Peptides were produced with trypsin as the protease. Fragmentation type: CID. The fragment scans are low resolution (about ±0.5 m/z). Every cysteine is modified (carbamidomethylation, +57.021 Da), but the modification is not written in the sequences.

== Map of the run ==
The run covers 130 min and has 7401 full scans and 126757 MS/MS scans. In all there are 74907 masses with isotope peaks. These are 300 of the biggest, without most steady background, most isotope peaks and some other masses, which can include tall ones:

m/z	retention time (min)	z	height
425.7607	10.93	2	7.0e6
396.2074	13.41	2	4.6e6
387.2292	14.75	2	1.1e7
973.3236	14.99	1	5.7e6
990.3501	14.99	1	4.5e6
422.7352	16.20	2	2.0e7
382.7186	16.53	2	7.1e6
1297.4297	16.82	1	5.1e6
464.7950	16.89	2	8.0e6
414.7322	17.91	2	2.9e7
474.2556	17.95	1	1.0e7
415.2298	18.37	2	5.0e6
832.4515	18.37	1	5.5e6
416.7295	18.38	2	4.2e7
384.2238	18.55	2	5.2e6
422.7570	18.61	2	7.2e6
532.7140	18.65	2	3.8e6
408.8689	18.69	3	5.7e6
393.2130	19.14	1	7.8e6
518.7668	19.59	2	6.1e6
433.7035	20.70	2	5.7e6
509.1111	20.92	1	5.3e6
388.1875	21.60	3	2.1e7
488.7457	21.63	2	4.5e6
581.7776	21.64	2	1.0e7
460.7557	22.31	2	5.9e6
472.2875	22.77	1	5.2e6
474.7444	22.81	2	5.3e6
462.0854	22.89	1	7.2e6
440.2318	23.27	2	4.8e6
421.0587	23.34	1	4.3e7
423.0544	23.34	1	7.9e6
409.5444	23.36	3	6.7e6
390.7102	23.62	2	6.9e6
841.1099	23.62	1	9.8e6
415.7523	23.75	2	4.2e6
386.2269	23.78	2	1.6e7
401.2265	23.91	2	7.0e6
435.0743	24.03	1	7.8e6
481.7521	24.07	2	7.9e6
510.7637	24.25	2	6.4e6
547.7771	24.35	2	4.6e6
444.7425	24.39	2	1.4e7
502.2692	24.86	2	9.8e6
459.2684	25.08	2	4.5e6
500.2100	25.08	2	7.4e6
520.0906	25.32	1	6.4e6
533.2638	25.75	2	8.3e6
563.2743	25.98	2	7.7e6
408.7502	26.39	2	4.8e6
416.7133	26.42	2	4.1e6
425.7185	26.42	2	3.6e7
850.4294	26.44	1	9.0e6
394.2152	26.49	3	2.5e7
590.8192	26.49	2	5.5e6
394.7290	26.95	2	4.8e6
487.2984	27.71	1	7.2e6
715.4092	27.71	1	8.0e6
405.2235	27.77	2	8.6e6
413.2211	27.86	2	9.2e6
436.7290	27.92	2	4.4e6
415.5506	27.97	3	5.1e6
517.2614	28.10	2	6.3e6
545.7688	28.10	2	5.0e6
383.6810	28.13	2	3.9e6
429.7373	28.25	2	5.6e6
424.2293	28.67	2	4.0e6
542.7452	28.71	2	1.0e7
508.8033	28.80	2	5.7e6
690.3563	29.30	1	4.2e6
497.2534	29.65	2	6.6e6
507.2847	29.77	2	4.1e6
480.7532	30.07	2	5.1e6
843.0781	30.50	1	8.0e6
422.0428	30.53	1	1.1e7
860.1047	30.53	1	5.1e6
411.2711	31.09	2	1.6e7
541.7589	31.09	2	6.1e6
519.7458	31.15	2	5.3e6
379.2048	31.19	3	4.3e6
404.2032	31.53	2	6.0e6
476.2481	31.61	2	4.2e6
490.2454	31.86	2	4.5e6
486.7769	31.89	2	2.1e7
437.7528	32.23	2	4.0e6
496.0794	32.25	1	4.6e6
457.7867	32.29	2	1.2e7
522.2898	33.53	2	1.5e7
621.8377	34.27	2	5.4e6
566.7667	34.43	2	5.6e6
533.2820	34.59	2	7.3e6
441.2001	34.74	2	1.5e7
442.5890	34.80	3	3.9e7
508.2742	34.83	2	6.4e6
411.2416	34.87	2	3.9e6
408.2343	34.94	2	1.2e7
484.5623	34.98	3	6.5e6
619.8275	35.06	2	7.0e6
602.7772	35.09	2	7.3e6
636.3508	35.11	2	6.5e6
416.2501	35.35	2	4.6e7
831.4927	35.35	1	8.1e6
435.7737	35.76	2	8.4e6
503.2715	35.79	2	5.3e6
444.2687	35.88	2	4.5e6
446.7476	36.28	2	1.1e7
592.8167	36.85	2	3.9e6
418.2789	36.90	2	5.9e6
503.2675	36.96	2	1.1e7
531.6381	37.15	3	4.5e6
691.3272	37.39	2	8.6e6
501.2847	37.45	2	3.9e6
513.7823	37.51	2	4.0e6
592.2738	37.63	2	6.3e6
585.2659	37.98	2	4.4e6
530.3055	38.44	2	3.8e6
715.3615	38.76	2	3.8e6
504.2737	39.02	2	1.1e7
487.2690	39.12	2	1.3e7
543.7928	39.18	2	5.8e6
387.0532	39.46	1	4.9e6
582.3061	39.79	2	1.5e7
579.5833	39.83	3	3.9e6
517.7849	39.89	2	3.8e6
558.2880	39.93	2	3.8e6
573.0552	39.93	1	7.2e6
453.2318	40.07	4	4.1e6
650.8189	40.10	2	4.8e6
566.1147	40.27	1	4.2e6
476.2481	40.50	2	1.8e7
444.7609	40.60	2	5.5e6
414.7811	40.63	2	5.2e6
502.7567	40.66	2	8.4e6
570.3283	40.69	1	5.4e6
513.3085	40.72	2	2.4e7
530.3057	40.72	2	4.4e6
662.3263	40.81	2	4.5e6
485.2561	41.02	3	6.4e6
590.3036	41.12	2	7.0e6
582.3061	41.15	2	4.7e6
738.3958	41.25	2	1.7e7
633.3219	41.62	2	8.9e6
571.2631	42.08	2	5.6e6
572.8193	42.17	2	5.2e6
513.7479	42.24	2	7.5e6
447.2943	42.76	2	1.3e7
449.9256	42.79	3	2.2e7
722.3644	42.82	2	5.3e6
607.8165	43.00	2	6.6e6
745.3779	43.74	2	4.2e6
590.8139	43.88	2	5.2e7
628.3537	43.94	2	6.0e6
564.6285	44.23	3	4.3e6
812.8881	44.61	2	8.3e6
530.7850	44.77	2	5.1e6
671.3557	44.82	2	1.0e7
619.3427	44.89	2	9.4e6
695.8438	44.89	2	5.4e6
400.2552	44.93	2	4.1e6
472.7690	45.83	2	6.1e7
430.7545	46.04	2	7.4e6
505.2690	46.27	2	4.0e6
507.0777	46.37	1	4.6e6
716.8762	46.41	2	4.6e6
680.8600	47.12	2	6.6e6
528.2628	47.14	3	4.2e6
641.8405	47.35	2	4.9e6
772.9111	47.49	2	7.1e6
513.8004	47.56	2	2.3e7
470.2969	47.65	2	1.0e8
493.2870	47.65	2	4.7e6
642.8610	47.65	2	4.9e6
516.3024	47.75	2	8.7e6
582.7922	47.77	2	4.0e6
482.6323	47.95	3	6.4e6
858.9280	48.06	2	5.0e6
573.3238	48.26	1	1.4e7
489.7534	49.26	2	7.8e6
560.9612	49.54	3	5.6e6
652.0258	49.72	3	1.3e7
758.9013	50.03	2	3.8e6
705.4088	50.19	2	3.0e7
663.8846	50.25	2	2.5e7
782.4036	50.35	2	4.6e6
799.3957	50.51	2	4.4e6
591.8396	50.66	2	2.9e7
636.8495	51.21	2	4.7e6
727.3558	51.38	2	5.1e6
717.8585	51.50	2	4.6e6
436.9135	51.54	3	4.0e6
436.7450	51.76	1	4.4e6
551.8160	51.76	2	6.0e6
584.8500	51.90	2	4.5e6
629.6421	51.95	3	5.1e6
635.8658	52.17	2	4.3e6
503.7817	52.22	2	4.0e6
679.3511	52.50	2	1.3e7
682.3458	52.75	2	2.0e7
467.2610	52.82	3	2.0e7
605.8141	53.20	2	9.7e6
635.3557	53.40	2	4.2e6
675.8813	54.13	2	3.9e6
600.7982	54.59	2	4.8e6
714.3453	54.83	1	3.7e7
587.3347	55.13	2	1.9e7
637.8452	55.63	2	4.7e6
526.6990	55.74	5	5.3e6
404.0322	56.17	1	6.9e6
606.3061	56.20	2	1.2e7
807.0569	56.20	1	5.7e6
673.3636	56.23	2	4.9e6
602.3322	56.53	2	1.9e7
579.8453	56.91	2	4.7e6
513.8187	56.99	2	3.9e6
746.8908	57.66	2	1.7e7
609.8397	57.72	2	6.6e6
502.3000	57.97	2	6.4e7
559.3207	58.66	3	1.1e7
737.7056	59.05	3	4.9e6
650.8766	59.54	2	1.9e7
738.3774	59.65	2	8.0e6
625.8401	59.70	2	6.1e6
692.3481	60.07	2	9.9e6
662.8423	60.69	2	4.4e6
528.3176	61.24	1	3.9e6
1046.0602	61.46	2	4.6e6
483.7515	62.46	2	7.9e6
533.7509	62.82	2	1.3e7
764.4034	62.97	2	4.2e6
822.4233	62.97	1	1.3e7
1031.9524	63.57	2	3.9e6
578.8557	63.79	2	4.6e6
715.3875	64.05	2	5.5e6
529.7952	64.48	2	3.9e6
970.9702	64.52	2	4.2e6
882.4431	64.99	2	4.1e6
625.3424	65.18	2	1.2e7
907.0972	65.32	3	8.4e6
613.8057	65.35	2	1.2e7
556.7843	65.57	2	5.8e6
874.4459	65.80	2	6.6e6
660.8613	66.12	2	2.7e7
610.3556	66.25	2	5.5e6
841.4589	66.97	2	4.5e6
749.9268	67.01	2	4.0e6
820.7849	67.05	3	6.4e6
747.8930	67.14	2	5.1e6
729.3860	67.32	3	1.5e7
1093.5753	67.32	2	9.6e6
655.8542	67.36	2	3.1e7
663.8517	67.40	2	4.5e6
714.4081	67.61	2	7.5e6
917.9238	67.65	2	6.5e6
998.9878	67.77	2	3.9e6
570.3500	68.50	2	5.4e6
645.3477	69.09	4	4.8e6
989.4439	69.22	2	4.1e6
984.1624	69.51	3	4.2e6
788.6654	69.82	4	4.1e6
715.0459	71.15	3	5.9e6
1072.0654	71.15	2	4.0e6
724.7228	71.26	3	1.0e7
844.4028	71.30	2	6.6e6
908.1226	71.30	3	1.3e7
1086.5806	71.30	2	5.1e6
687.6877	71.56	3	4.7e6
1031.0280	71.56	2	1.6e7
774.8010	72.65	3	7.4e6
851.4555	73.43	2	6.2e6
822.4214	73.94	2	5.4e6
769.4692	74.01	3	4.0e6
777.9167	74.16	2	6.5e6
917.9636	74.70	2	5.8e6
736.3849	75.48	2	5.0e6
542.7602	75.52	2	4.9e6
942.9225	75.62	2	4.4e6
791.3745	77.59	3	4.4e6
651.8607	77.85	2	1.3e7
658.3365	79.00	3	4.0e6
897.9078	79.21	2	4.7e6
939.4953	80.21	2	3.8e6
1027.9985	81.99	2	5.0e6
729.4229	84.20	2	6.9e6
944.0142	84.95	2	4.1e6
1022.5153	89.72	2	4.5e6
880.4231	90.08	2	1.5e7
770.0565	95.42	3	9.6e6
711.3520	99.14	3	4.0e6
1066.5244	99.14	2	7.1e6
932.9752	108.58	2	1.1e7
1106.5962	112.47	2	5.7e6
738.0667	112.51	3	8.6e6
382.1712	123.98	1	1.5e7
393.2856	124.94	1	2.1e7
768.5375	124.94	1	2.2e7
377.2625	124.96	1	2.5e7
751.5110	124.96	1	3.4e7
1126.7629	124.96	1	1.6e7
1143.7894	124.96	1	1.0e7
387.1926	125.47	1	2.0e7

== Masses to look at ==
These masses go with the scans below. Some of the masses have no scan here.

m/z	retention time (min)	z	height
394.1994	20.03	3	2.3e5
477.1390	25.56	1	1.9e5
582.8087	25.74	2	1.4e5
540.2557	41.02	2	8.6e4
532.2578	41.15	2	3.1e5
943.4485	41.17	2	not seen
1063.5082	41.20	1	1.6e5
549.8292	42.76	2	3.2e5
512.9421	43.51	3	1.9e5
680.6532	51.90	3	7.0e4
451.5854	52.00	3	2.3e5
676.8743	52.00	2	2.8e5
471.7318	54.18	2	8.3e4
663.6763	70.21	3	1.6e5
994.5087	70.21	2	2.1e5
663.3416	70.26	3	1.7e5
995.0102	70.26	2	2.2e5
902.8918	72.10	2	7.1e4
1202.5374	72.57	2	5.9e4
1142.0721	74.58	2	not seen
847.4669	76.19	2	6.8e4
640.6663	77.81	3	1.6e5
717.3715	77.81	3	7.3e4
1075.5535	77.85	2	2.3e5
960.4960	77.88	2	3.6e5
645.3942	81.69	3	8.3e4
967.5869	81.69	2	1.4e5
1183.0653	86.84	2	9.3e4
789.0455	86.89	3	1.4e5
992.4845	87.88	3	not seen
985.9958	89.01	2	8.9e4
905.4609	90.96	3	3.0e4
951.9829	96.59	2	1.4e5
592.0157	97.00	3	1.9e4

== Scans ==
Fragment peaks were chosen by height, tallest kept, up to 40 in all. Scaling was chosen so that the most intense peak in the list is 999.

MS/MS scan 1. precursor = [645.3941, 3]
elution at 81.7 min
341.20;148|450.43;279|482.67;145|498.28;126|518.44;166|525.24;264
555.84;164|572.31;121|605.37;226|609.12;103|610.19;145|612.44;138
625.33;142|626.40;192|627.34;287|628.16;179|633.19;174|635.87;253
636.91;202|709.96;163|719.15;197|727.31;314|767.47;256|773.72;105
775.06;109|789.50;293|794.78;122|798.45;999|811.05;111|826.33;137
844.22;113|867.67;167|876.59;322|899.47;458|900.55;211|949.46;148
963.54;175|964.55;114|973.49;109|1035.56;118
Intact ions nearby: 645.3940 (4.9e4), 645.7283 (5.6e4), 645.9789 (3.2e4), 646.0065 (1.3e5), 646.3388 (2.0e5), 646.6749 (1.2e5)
Matches:
1. SLLALQGPLAAPTLQVLTK: 0.90
Peaks accounted for:
ion	m/z
y8	899.47
y8++	450.43
y14++	719.15
y16++	811.05
y17++	867.67
b5	498.28
b10++	482.67
b11	1035.56
b11++	518.44
b17++	844.22
b6 or y12++	626.40
y8 isotope	900.55

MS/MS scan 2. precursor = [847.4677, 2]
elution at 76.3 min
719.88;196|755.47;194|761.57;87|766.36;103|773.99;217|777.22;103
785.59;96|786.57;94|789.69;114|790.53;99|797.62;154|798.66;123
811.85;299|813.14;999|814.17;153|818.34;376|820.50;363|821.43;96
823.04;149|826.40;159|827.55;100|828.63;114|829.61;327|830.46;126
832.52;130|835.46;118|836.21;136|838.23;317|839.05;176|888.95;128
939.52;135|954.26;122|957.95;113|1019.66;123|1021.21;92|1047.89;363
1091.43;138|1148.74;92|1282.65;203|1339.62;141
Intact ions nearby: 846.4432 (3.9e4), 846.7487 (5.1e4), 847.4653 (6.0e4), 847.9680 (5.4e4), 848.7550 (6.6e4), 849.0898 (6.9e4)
Matches:
1. LAAVGPFVTYGFPNLK: 0.90
Peaks accounted for:
ion	m/z
y8	939.52
y11	1282.65
y12	1339.62
y13++	719.88
b8	755.47
b10	1019.66
y7-H2O	820.50
y7-H2O isotope	821.43

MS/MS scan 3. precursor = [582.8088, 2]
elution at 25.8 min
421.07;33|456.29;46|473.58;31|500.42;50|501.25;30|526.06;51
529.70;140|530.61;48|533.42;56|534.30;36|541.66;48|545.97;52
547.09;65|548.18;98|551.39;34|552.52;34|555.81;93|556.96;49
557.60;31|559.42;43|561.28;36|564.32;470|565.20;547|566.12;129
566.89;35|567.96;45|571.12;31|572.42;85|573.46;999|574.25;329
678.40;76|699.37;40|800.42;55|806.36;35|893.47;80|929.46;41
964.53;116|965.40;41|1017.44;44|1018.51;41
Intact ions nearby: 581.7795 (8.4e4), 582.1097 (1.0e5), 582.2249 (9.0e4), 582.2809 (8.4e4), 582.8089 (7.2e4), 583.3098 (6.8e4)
Matches:
1. LSASQSEITTK: 0.99
Peaks accounted for:
ion	m/z
y6	678.40
y7	806.36
y8	893.47
y9	964.53
precursor-H2O++	573.46
y9 isotope	965.40

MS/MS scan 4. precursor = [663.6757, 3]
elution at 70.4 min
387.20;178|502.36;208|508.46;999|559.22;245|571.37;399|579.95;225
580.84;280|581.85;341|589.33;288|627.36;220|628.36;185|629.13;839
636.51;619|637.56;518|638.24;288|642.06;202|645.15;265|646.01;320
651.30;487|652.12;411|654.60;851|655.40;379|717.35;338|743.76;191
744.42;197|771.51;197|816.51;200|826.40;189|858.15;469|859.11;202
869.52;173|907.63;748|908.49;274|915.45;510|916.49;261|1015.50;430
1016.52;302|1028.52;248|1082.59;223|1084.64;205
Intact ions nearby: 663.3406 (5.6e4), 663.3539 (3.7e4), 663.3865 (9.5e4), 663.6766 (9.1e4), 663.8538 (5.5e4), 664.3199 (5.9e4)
Matches:
1. QLQDLEVTCALQSDLVR via the M+1 peak: 0.90
Peaks accounted for:
ion	m/z
y3	387.20
y4	502.36
y5	589.33
y6	717.35
y10++	581.85
b7	826.40
b10++	579.95
b11++	636.51
b15++	858.15
b16++	907.63
b11-H2O++	627.36

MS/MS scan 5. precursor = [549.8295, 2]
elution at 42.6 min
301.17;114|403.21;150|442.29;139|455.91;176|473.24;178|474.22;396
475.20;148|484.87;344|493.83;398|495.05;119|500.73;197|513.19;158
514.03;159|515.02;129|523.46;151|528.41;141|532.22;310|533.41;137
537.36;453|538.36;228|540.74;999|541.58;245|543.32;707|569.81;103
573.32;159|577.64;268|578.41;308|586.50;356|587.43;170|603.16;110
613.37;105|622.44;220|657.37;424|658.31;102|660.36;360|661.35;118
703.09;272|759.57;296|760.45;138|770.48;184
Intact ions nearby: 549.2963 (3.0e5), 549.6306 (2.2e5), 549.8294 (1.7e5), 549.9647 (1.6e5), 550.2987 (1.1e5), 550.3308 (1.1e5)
Matches:
1. IGSALALATGPK: 0.90
Peaks accounted for:
ion	m/z
y3	301.17
y5	473.24
y6	586.50
y7	657.37
y8	770.48
b5	442.29
b6	513.19
precursor-H2O++	540.74
y6 isotope	587.43
y7 isotope	658.31

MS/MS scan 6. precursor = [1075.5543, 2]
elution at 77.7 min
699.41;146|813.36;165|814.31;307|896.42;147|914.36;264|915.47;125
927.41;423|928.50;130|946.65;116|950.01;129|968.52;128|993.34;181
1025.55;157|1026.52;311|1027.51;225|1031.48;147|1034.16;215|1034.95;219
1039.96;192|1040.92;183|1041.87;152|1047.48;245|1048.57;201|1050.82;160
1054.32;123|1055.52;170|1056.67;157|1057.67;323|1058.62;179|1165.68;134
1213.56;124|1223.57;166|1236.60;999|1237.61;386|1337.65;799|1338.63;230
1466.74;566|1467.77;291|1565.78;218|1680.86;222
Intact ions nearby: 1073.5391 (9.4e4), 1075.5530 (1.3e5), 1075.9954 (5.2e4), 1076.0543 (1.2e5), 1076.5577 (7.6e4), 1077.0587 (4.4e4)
Matches:
1. LQDLDVETPIVLDNQYFK: 0.99
Peaks accounted for:
ion	m/z
y5	699.41
y6	814.31
y7	927.41
y8	1026.52
y10	1236.60
y11	1337.65
y12	1466.74
y14	1680.86
b7	813.36
b8	914.36
b11	1223.57
b8-H2O	896.42
y13 or b14	1565.78
b8 isotope	915.47
y7 isotope	928.50
y8 isotope	1027.51
y10 isotope	1237.61
y11 isotope	1338.63
y12 isotope	1467.77

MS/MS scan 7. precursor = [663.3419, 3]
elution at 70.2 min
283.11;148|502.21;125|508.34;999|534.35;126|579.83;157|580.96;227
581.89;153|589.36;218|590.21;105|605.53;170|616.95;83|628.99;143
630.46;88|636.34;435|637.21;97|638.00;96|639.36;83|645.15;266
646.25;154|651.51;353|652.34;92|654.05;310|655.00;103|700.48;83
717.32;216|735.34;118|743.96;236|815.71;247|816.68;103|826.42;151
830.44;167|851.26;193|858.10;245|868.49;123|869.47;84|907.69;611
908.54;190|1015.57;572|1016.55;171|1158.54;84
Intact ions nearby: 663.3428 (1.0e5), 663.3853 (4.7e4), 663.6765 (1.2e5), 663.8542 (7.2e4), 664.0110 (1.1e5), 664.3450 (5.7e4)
Matches:
1. QLQDLEVTCALQSDLVR: 0.90
Peaks accounted for:
ion	m/z
y4	502.21
y5	589.36
y6	717.32
y7	830.44
b7	826.42
b10	1158.54
b10++	579.83
b11++	636.34
b12++	700.48
b15++	858.10
b16++	907.69
y5 isotope	590.21

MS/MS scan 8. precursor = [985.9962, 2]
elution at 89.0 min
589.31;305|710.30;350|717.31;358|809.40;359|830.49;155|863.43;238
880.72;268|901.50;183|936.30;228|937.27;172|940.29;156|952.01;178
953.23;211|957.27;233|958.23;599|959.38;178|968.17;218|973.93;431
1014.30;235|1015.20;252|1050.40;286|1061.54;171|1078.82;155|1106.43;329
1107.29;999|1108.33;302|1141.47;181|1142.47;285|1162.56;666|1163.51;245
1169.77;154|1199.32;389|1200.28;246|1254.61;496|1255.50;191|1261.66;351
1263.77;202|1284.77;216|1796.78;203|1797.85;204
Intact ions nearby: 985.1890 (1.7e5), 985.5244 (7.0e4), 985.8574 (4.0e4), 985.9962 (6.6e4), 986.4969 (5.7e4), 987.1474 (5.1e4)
Compared with scan 7, this peptide measures about 17.03 Da lighter. The peaks in common include that scan's y5, y6 and y7. Moved by the same mass: scan 7's b7 to 809.40, b10 to 1141.47.
Matches:
1. [Gln->pyro-Glu]-QLQDLEVTCALQSDLVR: 0.99
Peaks accounted for:
ion	m/z
y5	589.31
y6	717.31
y7	830.49
y8	901.50
y9	1061.54
y10	1162.56
y11	1261.66
b6	710.30
b7	809.40
b10	1141.47
b11	1254.61
b16	1796.78
y10 isotope	1163.51
b11 isotope	1255.50
b16 isotope	1797.85

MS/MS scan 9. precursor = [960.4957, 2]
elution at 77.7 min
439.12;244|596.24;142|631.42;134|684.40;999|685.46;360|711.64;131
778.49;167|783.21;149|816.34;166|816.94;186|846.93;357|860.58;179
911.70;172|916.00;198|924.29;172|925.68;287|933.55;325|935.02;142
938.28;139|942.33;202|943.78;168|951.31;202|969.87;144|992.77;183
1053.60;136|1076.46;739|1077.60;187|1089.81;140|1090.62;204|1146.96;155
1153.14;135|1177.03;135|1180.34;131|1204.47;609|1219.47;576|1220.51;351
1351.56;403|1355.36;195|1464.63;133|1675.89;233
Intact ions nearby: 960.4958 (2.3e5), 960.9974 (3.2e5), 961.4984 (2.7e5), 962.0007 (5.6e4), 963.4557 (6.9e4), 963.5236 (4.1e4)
Matches:
1. QVLDLFQDNYPELVAR: 0.90
Peaks accounted for:
ion	m/z
y6	684.40
y9	1076.46
y10	1204.47
y11	1351.56
y12	1464.63
y14++	846.93
y14-NH3	1675.89
b4-NH3	439.12
b8-NH3	942.33
b10-NH3	1219.47
a7	816.34
precursor-H2O++	951.31
y6 isotope	685.46
y9 isotope	1077.60
b10-NH3 isotope	1220.51

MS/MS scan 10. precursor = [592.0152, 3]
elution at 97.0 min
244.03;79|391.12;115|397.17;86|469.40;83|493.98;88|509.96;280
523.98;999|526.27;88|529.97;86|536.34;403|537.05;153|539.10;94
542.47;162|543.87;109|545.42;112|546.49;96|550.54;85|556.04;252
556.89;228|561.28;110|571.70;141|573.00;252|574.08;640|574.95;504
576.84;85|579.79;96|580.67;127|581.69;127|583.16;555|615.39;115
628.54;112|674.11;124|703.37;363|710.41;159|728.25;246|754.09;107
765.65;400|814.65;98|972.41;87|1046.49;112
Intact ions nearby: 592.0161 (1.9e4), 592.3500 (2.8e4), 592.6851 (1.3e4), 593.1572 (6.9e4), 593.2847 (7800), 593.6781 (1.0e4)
Matches:
1. IMAISVIPFVIAQFPK: 0.90
Peaks accounted for:
ion	m/z
y2	244.03
y3	391.12
y6	703.37
y9	1046.49
y9++	523.98
y10++	580.67
b6	615.39
b7	728.25
b9	972.41
b10++	536.34
b12++	628.54
b15++	814.65
b7-H2O	710.41
y14++ or b14++	765.65

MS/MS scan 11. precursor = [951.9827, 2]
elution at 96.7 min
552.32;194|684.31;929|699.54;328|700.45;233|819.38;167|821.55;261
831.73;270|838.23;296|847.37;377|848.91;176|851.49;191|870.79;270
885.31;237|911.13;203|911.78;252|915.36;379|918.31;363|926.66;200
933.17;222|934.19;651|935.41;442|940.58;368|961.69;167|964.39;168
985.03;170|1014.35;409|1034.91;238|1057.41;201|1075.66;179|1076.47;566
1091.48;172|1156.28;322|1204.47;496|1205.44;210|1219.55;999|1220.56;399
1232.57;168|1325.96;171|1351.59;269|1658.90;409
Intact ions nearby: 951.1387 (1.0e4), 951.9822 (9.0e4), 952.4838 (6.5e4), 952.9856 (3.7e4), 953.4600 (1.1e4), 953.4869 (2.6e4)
Compared with scan 9, this peptide measures about 17.03 Da lighter. Shared peaks include scan 9's y6, y9, y10 and y11.
Matches:
1. [Gln->pyro-Glu]-QVLDLFQDNYPELVAR: 0.90
Peaks accounted for:
ion	m/z
y6	684.31
y7	847.37
y9	1076.47
y10	1204.47
y11	1351.59
b5	552.32
b10	1219.55
y10 isotope	1205.44
b10 isotope	1220.56

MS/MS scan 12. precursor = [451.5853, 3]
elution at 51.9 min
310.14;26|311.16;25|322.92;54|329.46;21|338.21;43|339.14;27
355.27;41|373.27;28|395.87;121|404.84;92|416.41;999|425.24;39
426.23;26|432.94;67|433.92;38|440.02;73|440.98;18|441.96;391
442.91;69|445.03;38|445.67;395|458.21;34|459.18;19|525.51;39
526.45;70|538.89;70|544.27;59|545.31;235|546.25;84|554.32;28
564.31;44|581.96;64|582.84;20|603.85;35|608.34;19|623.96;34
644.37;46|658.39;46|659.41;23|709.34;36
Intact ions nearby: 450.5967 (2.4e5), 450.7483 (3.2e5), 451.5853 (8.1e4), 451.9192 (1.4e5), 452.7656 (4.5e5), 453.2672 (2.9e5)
Matches:
1. HLLDETVAEVVK: 0.98
Peaks accounted for:
ion	m/z
y5	545.31
y6	644.37
b5	608.34
b6	709.34
b7++	404.84
b7-H2O++	395.87
precursor-H2O+++	445.67
y5 isotope	546.25

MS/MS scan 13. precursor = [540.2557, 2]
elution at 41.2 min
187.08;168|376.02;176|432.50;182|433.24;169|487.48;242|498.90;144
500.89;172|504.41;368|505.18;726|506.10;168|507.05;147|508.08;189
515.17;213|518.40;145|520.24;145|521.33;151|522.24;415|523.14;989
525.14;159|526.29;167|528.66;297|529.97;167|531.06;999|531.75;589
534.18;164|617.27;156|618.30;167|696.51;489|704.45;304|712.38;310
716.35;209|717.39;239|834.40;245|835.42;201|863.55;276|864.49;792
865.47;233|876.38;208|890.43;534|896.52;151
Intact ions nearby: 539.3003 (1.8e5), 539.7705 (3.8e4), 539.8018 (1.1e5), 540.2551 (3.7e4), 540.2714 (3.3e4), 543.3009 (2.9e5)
Matches:
1. [Acetyl]-M[Oxidation]DASATVAAGK: 0.99
Peaks accounted for:
ion	m/z
y8	704.45
y10	890.43
b3	376.02
b5	534.18
b9	876.38
y2-NH3	187.08
b7-H2O	716.35
y7 or b6-H2O	617.27
precursor-H2O++	531.06

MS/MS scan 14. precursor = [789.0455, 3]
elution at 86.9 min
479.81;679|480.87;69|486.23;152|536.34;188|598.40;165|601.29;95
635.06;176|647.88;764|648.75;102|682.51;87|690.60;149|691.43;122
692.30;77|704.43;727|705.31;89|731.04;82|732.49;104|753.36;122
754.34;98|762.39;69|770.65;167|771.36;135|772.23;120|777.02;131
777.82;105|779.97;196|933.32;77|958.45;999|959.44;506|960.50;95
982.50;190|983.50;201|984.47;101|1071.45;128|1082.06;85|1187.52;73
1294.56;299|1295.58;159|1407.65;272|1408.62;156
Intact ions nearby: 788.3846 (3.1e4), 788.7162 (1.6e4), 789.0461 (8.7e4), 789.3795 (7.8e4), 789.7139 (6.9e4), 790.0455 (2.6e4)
Matches:
1. FLQMSDDNPFVIPEMDPTLR: 0.90
Peaks accounted for:
ion	m/z
y4	486.23
y5	601.29
y6	732.49
y8	958.45
y8++	479.81
y9	1071.45
y9++	536.34
b10++	598.40
b11	1294.56
b11++	647.88
b12	1407.65
b12++	704.43
b13++	753.36
b8-H2O	933.32
y8 isotope	959.44
b11 isotope	1295.58
b12 isotope	1408.62

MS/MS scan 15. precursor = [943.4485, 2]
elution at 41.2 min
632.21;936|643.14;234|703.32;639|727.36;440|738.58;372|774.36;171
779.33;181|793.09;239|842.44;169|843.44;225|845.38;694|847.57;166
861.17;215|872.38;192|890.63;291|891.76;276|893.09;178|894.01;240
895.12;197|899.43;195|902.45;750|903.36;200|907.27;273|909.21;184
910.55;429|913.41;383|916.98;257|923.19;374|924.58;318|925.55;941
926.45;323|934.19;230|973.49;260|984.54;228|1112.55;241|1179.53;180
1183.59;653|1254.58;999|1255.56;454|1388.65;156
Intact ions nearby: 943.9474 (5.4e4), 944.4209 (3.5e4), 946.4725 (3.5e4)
Matches:
1. AAEAQTAQAAAQAAPAAAESS: 0.90
Peaks accounted for:
ion	m/z
y7	632.21
y8	703.32
y9	774.36
y10	902.45
y11	973.49
b9	842.44
b10	913.41
b11	984.54
b12	1112.55
b13	1183.59
b14	1254.58
y10 isotope	903.36
b14 isotope	1255.56

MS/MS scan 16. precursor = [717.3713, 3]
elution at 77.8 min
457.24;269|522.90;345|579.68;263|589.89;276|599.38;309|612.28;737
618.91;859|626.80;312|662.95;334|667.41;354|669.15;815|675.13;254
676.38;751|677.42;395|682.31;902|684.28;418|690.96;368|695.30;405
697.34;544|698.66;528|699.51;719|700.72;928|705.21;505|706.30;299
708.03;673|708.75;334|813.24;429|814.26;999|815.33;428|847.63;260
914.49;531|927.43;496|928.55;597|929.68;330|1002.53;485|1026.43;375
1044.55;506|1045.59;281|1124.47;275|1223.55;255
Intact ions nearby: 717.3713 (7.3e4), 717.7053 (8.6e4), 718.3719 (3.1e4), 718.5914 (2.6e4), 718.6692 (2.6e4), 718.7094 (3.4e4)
The same neutral mass as scan 6, at another charge and at about the same time. Recurring here: that scan's b7, b8, b11, y6, y7 and y8.
Matches:
1. LQDLDVETPIVLDNQYFK: 0.90
Peaks accounted for:
ion	m/z
y3	457.24
y6	814.26
y7	927.43
y8	1026.43
y10++	618.91
b6	684.28
b7	813.24
b8	914.49
b10	1124.47
b11	1223.55
b11++	612.28
b15++	847.63
b17++	1002.53
b12++ or y11++	669.15
y6 isotope	815.33

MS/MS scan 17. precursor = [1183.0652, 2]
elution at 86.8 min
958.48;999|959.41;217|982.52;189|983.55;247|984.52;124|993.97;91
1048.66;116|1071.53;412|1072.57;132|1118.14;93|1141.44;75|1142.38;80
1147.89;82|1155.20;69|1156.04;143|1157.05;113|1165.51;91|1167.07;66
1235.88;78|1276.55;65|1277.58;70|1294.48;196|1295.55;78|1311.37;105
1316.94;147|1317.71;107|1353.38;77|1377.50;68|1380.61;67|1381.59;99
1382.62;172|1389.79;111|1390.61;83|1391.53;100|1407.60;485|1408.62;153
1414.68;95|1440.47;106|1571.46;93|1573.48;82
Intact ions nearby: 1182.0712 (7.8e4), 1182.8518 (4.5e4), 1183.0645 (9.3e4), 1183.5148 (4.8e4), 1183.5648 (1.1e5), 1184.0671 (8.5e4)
The same neutral mass as scan 14, at another charge and at about the same time. Recurring here: scan 14's b11, b12, y8 and y9.
Matches:
1. FLQMSDDNPFVIPEMDPTLR: 0.60
Peaks accounted for:
ion	m/z
y8	958.48
y9	1071.53
y11	1317.71
y12	1414.68
b11	1294.48
b12	1407.60
b11-H2O	1276.55
b11-NH3	1277.58
y8 isotope	959.41
y9 isotope	1072.57
b11 isotope	1295.55
b12 isotope	1408.62

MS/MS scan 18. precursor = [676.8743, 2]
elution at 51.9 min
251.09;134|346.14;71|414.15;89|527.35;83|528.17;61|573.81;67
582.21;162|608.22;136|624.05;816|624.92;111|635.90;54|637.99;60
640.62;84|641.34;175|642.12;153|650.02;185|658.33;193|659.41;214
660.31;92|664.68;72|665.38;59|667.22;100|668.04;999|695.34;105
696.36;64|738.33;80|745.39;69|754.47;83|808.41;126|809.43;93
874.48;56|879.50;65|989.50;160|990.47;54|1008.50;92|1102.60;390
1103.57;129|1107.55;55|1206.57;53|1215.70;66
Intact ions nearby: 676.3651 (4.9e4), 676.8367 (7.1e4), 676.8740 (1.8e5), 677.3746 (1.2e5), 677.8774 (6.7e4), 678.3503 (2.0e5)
Matches:
1. HLLDETVAEVVK: 0.99
Peaks accounted for:
ion	m/z
y7	745.39
y8	874.48
y9	989.50
y10	1102.60
y11	1215.70
b2	251.09
b5	608.22
b7	808.41
b8	879.50
b9	1008.50
b10	1107.55
b11	1206.57
y5-H2O	527.35
b3-H2O	346.14
precursor-H2O++	668.04
y10 isotope	1103.57

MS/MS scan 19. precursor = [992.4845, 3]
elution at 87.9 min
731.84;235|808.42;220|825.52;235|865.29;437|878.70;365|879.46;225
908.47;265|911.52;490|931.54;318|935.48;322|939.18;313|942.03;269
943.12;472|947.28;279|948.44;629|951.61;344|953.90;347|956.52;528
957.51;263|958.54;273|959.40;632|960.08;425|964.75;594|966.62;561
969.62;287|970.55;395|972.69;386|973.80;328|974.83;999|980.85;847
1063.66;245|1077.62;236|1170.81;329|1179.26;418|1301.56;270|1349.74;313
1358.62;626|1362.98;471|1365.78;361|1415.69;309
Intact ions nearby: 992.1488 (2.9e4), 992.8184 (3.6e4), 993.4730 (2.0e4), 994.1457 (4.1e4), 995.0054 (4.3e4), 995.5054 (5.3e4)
Matches:
1. EITANHPWNLMTTSADEGQFLNMLLK via the M+1 peak: 0.75
Peaks accounted for:
ion	m/z
y7	878.70
y9	1063.66
b21++	1179.26
b23++	1301.56
b24++	1358.62
b15-H2O++ or y15-H2O++	825.52
y17++ or b17++	956.52

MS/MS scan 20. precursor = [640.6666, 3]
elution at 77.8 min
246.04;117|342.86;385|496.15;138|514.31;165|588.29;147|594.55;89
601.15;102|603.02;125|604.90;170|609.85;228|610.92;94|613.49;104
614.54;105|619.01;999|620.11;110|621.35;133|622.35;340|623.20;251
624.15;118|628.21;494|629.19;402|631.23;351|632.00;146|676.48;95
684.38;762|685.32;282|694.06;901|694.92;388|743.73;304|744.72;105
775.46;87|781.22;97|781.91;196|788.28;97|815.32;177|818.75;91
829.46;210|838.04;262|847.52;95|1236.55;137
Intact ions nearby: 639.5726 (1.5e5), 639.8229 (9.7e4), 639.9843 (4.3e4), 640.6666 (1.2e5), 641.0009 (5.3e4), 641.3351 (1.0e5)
Relative to scan 11, this peptide measures about 17.03 Da heavier. Recurring here: scan 11's y6 and y7. Shifted by that mass: scan 11's b10 to 1236.55.
Matches:
1. QVLDLFQDNYPELVAR: 0.90
Peaks accounted for:
ion	m/z
y2	246.04
y6	684.38
y6++	342.86
y7	847.52
y10++	603.02
y11++	676.48
b10	1236.55
b10++	619.01
b13++	788.28
b10-H2O++	609.85
b14++ or y14-H2O++	838.04
y6 isotope	685.32

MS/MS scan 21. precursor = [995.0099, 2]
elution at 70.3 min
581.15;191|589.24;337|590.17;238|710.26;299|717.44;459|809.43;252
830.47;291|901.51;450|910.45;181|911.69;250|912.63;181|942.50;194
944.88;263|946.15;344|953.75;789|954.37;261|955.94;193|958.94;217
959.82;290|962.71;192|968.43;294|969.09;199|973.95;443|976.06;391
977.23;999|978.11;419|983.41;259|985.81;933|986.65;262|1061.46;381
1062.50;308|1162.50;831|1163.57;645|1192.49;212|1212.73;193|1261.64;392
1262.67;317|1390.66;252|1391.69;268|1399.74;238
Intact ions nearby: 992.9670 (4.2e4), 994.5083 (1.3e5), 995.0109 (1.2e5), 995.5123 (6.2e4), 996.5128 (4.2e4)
Matches:
1. QLQDLEVTCALQSDLVR via the M+1 peak: 0.99
Peaks accounted for:
ion	m/z
y5	589.24
y6	717.44
y7	830.47
y8	901.51
y9	1061.46
y10	1162.50
y11	1261.64
y12	1390.66
b12	1399.74
b5-NH3	581.15
b6-NH3	710.26
b7-NH3	809.43
b8-NH3	910.45
precursor-H2O++	985.81
y9 isotope	1062.50
y10 isotope	1163.57
y11 isotope	1262.67
y12 isotope	1391.69

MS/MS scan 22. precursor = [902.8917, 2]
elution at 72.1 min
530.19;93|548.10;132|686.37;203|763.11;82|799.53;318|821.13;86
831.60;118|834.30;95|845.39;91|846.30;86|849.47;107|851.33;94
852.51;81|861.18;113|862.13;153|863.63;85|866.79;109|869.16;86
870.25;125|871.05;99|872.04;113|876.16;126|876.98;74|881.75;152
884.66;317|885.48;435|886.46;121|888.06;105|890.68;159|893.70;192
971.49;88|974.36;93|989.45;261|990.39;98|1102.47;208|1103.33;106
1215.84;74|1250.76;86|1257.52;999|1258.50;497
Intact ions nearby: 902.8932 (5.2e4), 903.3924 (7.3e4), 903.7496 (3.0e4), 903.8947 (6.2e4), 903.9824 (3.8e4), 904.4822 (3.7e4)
Matches:
1. EAMSEPGEFLMSDFSK: 0.60
Peaks accounted for:
ion	m/z
y8	974.36
y11	1257.52
b5	548.10
b5-H2O	530.19
precursor-H2O++	893.70
y11 isotope	1258.50

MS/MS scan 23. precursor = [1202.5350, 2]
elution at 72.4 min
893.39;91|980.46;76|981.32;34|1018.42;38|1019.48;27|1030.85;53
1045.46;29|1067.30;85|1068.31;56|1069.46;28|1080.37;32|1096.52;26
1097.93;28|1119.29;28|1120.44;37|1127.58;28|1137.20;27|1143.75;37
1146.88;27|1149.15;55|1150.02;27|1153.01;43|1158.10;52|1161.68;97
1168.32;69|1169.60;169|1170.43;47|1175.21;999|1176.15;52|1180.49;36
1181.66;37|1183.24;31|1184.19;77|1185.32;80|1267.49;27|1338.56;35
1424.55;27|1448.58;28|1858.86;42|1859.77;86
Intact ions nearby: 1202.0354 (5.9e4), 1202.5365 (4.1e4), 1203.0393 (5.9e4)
Matches:
1. QTISDPDFMTSLSSPEEFESR via the M+1 peak: 0.80
2. Q[Deamidated]TISDPDFMTSLSSPEEFESR: 0.10
Peaks accounted for under the best match:
ion	m/z
y7	893.39
y8	980.46
y9	1067.30
y10	1180.49
y11	1267.49
y16	1858.86
y18++	1030.85
b9-NH3	1018.42
y8 isotope	981.32
b9-NH3 isotope	1019.48
y9 isotope	1068.31

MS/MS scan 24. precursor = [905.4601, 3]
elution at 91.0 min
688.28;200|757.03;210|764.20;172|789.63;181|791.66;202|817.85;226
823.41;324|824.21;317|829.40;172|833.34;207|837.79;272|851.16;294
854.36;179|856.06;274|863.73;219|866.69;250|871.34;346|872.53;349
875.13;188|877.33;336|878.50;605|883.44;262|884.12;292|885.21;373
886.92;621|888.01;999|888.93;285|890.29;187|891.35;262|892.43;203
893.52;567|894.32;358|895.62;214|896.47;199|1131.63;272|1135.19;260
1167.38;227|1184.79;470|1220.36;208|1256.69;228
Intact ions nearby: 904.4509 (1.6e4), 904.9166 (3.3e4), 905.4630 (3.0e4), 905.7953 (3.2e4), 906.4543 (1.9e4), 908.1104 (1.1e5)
Matches:
1. IHIVGVFTEFSGTEFTNFLEVAEK: 0.90
Peaks accounted for:
ion	m/z
y6	688.28
b15++	833.34
b16++	883.44
b20++	1135.19
b21++	1184.79
b22++	1220.36

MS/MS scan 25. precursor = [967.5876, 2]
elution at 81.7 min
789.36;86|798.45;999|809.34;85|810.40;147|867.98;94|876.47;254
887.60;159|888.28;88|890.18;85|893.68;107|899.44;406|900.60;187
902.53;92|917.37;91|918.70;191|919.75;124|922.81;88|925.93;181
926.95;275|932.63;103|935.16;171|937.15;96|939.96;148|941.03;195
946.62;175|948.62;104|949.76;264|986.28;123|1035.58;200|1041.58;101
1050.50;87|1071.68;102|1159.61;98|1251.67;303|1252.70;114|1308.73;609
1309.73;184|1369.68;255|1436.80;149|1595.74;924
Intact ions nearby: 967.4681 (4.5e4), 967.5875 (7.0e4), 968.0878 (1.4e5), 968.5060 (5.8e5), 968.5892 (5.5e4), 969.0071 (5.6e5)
Matches:
1. SLLALQGPLAAPTLQVLTK: 0.90
Peaks accounted for:
ion	m/z
y8	899.44
y10	1041.58
y12	1251.67
y13	1308.73
y14	1436.80
b11	1035.58
b9-NH3	876.47
b10-H2O	946.62
y8 isotope	900.60
y12 isotope	1252.70
y13 isotope	1309.73

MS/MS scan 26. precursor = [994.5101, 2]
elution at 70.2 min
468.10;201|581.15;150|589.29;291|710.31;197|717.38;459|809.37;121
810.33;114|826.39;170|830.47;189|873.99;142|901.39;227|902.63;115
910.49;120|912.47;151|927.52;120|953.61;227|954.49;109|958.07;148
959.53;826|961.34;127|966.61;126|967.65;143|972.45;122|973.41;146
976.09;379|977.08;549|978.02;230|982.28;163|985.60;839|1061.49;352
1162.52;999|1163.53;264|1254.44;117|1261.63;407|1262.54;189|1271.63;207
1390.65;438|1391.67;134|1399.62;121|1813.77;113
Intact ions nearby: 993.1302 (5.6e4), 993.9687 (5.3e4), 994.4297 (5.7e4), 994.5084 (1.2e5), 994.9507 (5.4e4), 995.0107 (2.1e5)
The same neutral mass as scan 7, in a different charge state and at about the same time. Recurring here: scan 7's b7, y5, y6 and y7.
Matches:
1. QLQDLEVTCALQSDLVR: 0.99
Peaks accounted for:
ion	m/z
y5	589.29
y6	717.38
y7	830.47
y8	901.39
y9	1061.49
y10	1162.52
y11	1261.63
y12	1390.65
y15++	873.99
b7	826.39
b8	927.52
b11	1271.63
b12	1399.62
b16	1813.77
b4-NH3	468.10
b5-NH3	581.15
b6-NH3	710.31
b7-NH3	809.37
b8-NH3	910.49
precursor-H2O++	985.60
y10 isotope	1163.53
y11 isotope	1262.54
y12 isotope	1391.67

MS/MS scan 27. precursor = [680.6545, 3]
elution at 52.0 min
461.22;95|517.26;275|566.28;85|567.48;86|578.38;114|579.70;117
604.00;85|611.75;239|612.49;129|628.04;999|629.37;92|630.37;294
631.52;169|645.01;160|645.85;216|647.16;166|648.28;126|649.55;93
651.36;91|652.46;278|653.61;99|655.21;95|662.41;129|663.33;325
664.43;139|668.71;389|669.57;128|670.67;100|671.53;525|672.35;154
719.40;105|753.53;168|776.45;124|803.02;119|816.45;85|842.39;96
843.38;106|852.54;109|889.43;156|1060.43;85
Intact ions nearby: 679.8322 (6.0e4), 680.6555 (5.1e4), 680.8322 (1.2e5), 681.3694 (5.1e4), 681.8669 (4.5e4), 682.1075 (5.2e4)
Matches:
1. EAALHNTPDDCWIVVDGK: 0.90
Peaks accounted for:
ion	m/z
y5	517.26
y6	630.37
y7	816.45
y11++	652.46
b7-H2O	719.40
b13-H2O++	753.53
b14-H2O++	803.02
y10++ or b11-H2O++	604.00

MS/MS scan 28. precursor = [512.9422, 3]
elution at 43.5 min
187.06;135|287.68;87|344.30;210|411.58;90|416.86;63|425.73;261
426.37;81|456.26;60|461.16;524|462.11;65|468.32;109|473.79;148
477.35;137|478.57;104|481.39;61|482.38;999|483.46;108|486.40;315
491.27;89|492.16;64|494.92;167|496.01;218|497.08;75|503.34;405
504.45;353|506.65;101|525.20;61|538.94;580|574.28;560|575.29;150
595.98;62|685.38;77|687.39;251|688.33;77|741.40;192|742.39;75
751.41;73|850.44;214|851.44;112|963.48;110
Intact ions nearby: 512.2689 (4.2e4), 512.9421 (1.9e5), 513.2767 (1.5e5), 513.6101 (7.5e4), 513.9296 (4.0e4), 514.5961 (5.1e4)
Matches:
1. GLLHSDQVLINDGR: 0.90
Peaks accounted for:
ion	m/z
y4	461.16
y5	574.28
y5++	287.68
y6	687.39
y6++	344.30
y12+++	456.26
b7	751.41
b8	850.44
b8++	425.73
b9	963.48
b9++	482.38
b10++	538.94
b11++	595.98
b5-NH3	491.27
b8-H2O++	416.86
y4 isotope	462.11
y5 isotope	575.29
y6 isotope	688.33
b8 isotope	851.44

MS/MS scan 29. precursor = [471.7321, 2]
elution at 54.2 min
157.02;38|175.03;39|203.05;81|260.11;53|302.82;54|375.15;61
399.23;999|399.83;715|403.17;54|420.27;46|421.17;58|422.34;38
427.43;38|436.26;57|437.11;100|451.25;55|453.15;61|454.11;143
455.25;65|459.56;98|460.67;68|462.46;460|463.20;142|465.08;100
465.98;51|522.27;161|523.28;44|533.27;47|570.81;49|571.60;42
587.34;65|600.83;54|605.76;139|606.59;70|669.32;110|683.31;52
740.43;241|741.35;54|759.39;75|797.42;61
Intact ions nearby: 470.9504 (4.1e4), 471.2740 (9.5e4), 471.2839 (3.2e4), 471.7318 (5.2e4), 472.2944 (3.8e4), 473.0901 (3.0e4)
Matches:
1. SDAFFDLK: 0.95
Peaks accounted for:
ion	m/z
y2	260.11
y3	375.15
y4	522.27
y5	669.32
y6	740.43
b2	203.05
b4	421.17
b6	683.31
b4-H2O	403.17
a2	175.03
precursor-H2O++	462.46
y4 isotope	523.28
y6 isotope	741.35

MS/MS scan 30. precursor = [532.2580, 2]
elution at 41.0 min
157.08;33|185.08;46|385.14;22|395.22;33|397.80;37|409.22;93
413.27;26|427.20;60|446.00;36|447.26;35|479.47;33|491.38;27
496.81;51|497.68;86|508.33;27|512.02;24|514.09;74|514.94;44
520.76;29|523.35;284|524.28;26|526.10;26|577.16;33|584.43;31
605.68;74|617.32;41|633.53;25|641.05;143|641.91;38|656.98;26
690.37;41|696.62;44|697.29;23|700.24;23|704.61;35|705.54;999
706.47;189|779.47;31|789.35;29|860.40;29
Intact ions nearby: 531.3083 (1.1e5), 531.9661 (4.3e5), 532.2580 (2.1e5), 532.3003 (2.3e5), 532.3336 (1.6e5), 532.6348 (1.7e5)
Matches:
1. [Acetyl]-MDASATVAAGK: 0.90
Peaks accounted for:
ion	m/z
y7	617.32
y8	704.61
b4	447.26
b8	789.35
b9	860.40
b7-H2O	700.24
a7	690.37
precursor-H2O++	523.35

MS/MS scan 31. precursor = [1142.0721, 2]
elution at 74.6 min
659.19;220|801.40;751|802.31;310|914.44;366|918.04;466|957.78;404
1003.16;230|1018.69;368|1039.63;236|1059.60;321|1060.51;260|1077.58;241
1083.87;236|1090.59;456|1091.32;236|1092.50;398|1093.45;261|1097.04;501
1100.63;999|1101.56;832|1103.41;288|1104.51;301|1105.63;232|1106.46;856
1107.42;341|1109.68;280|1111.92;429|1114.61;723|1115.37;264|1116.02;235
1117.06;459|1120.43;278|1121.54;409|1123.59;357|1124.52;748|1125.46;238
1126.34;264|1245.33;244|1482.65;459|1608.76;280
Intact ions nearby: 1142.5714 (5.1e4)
Matches:
1. NYANNVSEYNTVIGSLIQQR: 0.60
Peaks accounted for:
ion	m/z
y7	801.40
y8	914.44
y10	1114.61
b13	1482.65
b6-NH3	659.19
b15-H2O	1608.76
y7 isotope	802.31

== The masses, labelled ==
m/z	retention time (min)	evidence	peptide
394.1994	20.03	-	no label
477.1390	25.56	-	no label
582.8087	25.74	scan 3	LSASQSEITTK
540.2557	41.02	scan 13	[Acetyl]-M[Oxidation]DASATVAAGK
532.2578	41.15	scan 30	[Acetyl]-MDASATVAAGK
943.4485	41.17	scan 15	AAEAQTAQAAAQAAPAAAESS
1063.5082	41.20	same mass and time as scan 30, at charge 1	[Acetyl]-MDASATVAAGK
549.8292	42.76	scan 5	IGSALALATGPK
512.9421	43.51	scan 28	GLLHSDQVLINDGR
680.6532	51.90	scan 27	EAALHNTPDDCWIVVDGK
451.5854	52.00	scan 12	HLLDETVAEVVK
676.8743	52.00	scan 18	HLLDETVAEVVK
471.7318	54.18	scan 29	SDAFFDLK
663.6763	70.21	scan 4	QLQDLEVTCALQSDLVR via the M+1 peak
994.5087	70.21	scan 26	QLQDLEVTCALQSDLVR
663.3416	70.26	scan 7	QLQDLEVTCALQSDLVR
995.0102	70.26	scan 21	QLQDLEVTCALQSDLVR via the M+1 peak
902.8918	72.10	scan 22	EAMSEPGEFLMSDFSK (uncertain)
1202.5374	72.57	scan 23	QTISDPDFMTSLSSPEEFESR via the M+1 peak (uncertain)
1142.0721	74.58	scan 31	NYANNVSEYNTVIGSLIQQR (uncertain)
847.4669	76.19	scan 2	LAAVGPFVTYGFPNLK
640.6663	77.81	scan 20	QVLDLFQDNYPELVAR
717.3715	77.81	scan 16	LQDLDVETPIVLDNQYFK
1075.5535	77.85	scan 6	LQDLDVETPIVLDNQYFK
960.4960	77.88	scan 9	QVLDLFQDNYPELVAR
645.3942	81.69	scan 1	SLLALQGPLAAPTLQVLTK
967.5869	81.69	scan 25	SLLALQGPLAAPTLQVLTK
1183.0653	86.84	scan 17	FLQMSDDNPFVIPEMDPTLR (uncertain)
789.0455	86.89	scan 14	FLQMSDDNPFVIPEMDPTLR
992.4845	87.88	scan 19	EITANHPWNLMTTSADEGQFLNMLLK via the M+1 peak (uncertain)
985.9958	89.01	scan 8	[Gln->pyro-Glu]-QLQDLEVTCALQSDLVR
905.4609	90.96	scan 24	IHIVGVFTEFSGTEFTNFLEVAEK
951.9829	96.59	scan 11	[Gln->pyro-Glu]-QVLDLFQDNYPELVAR
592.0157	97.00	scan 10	IMAISVIPFVIAQFPK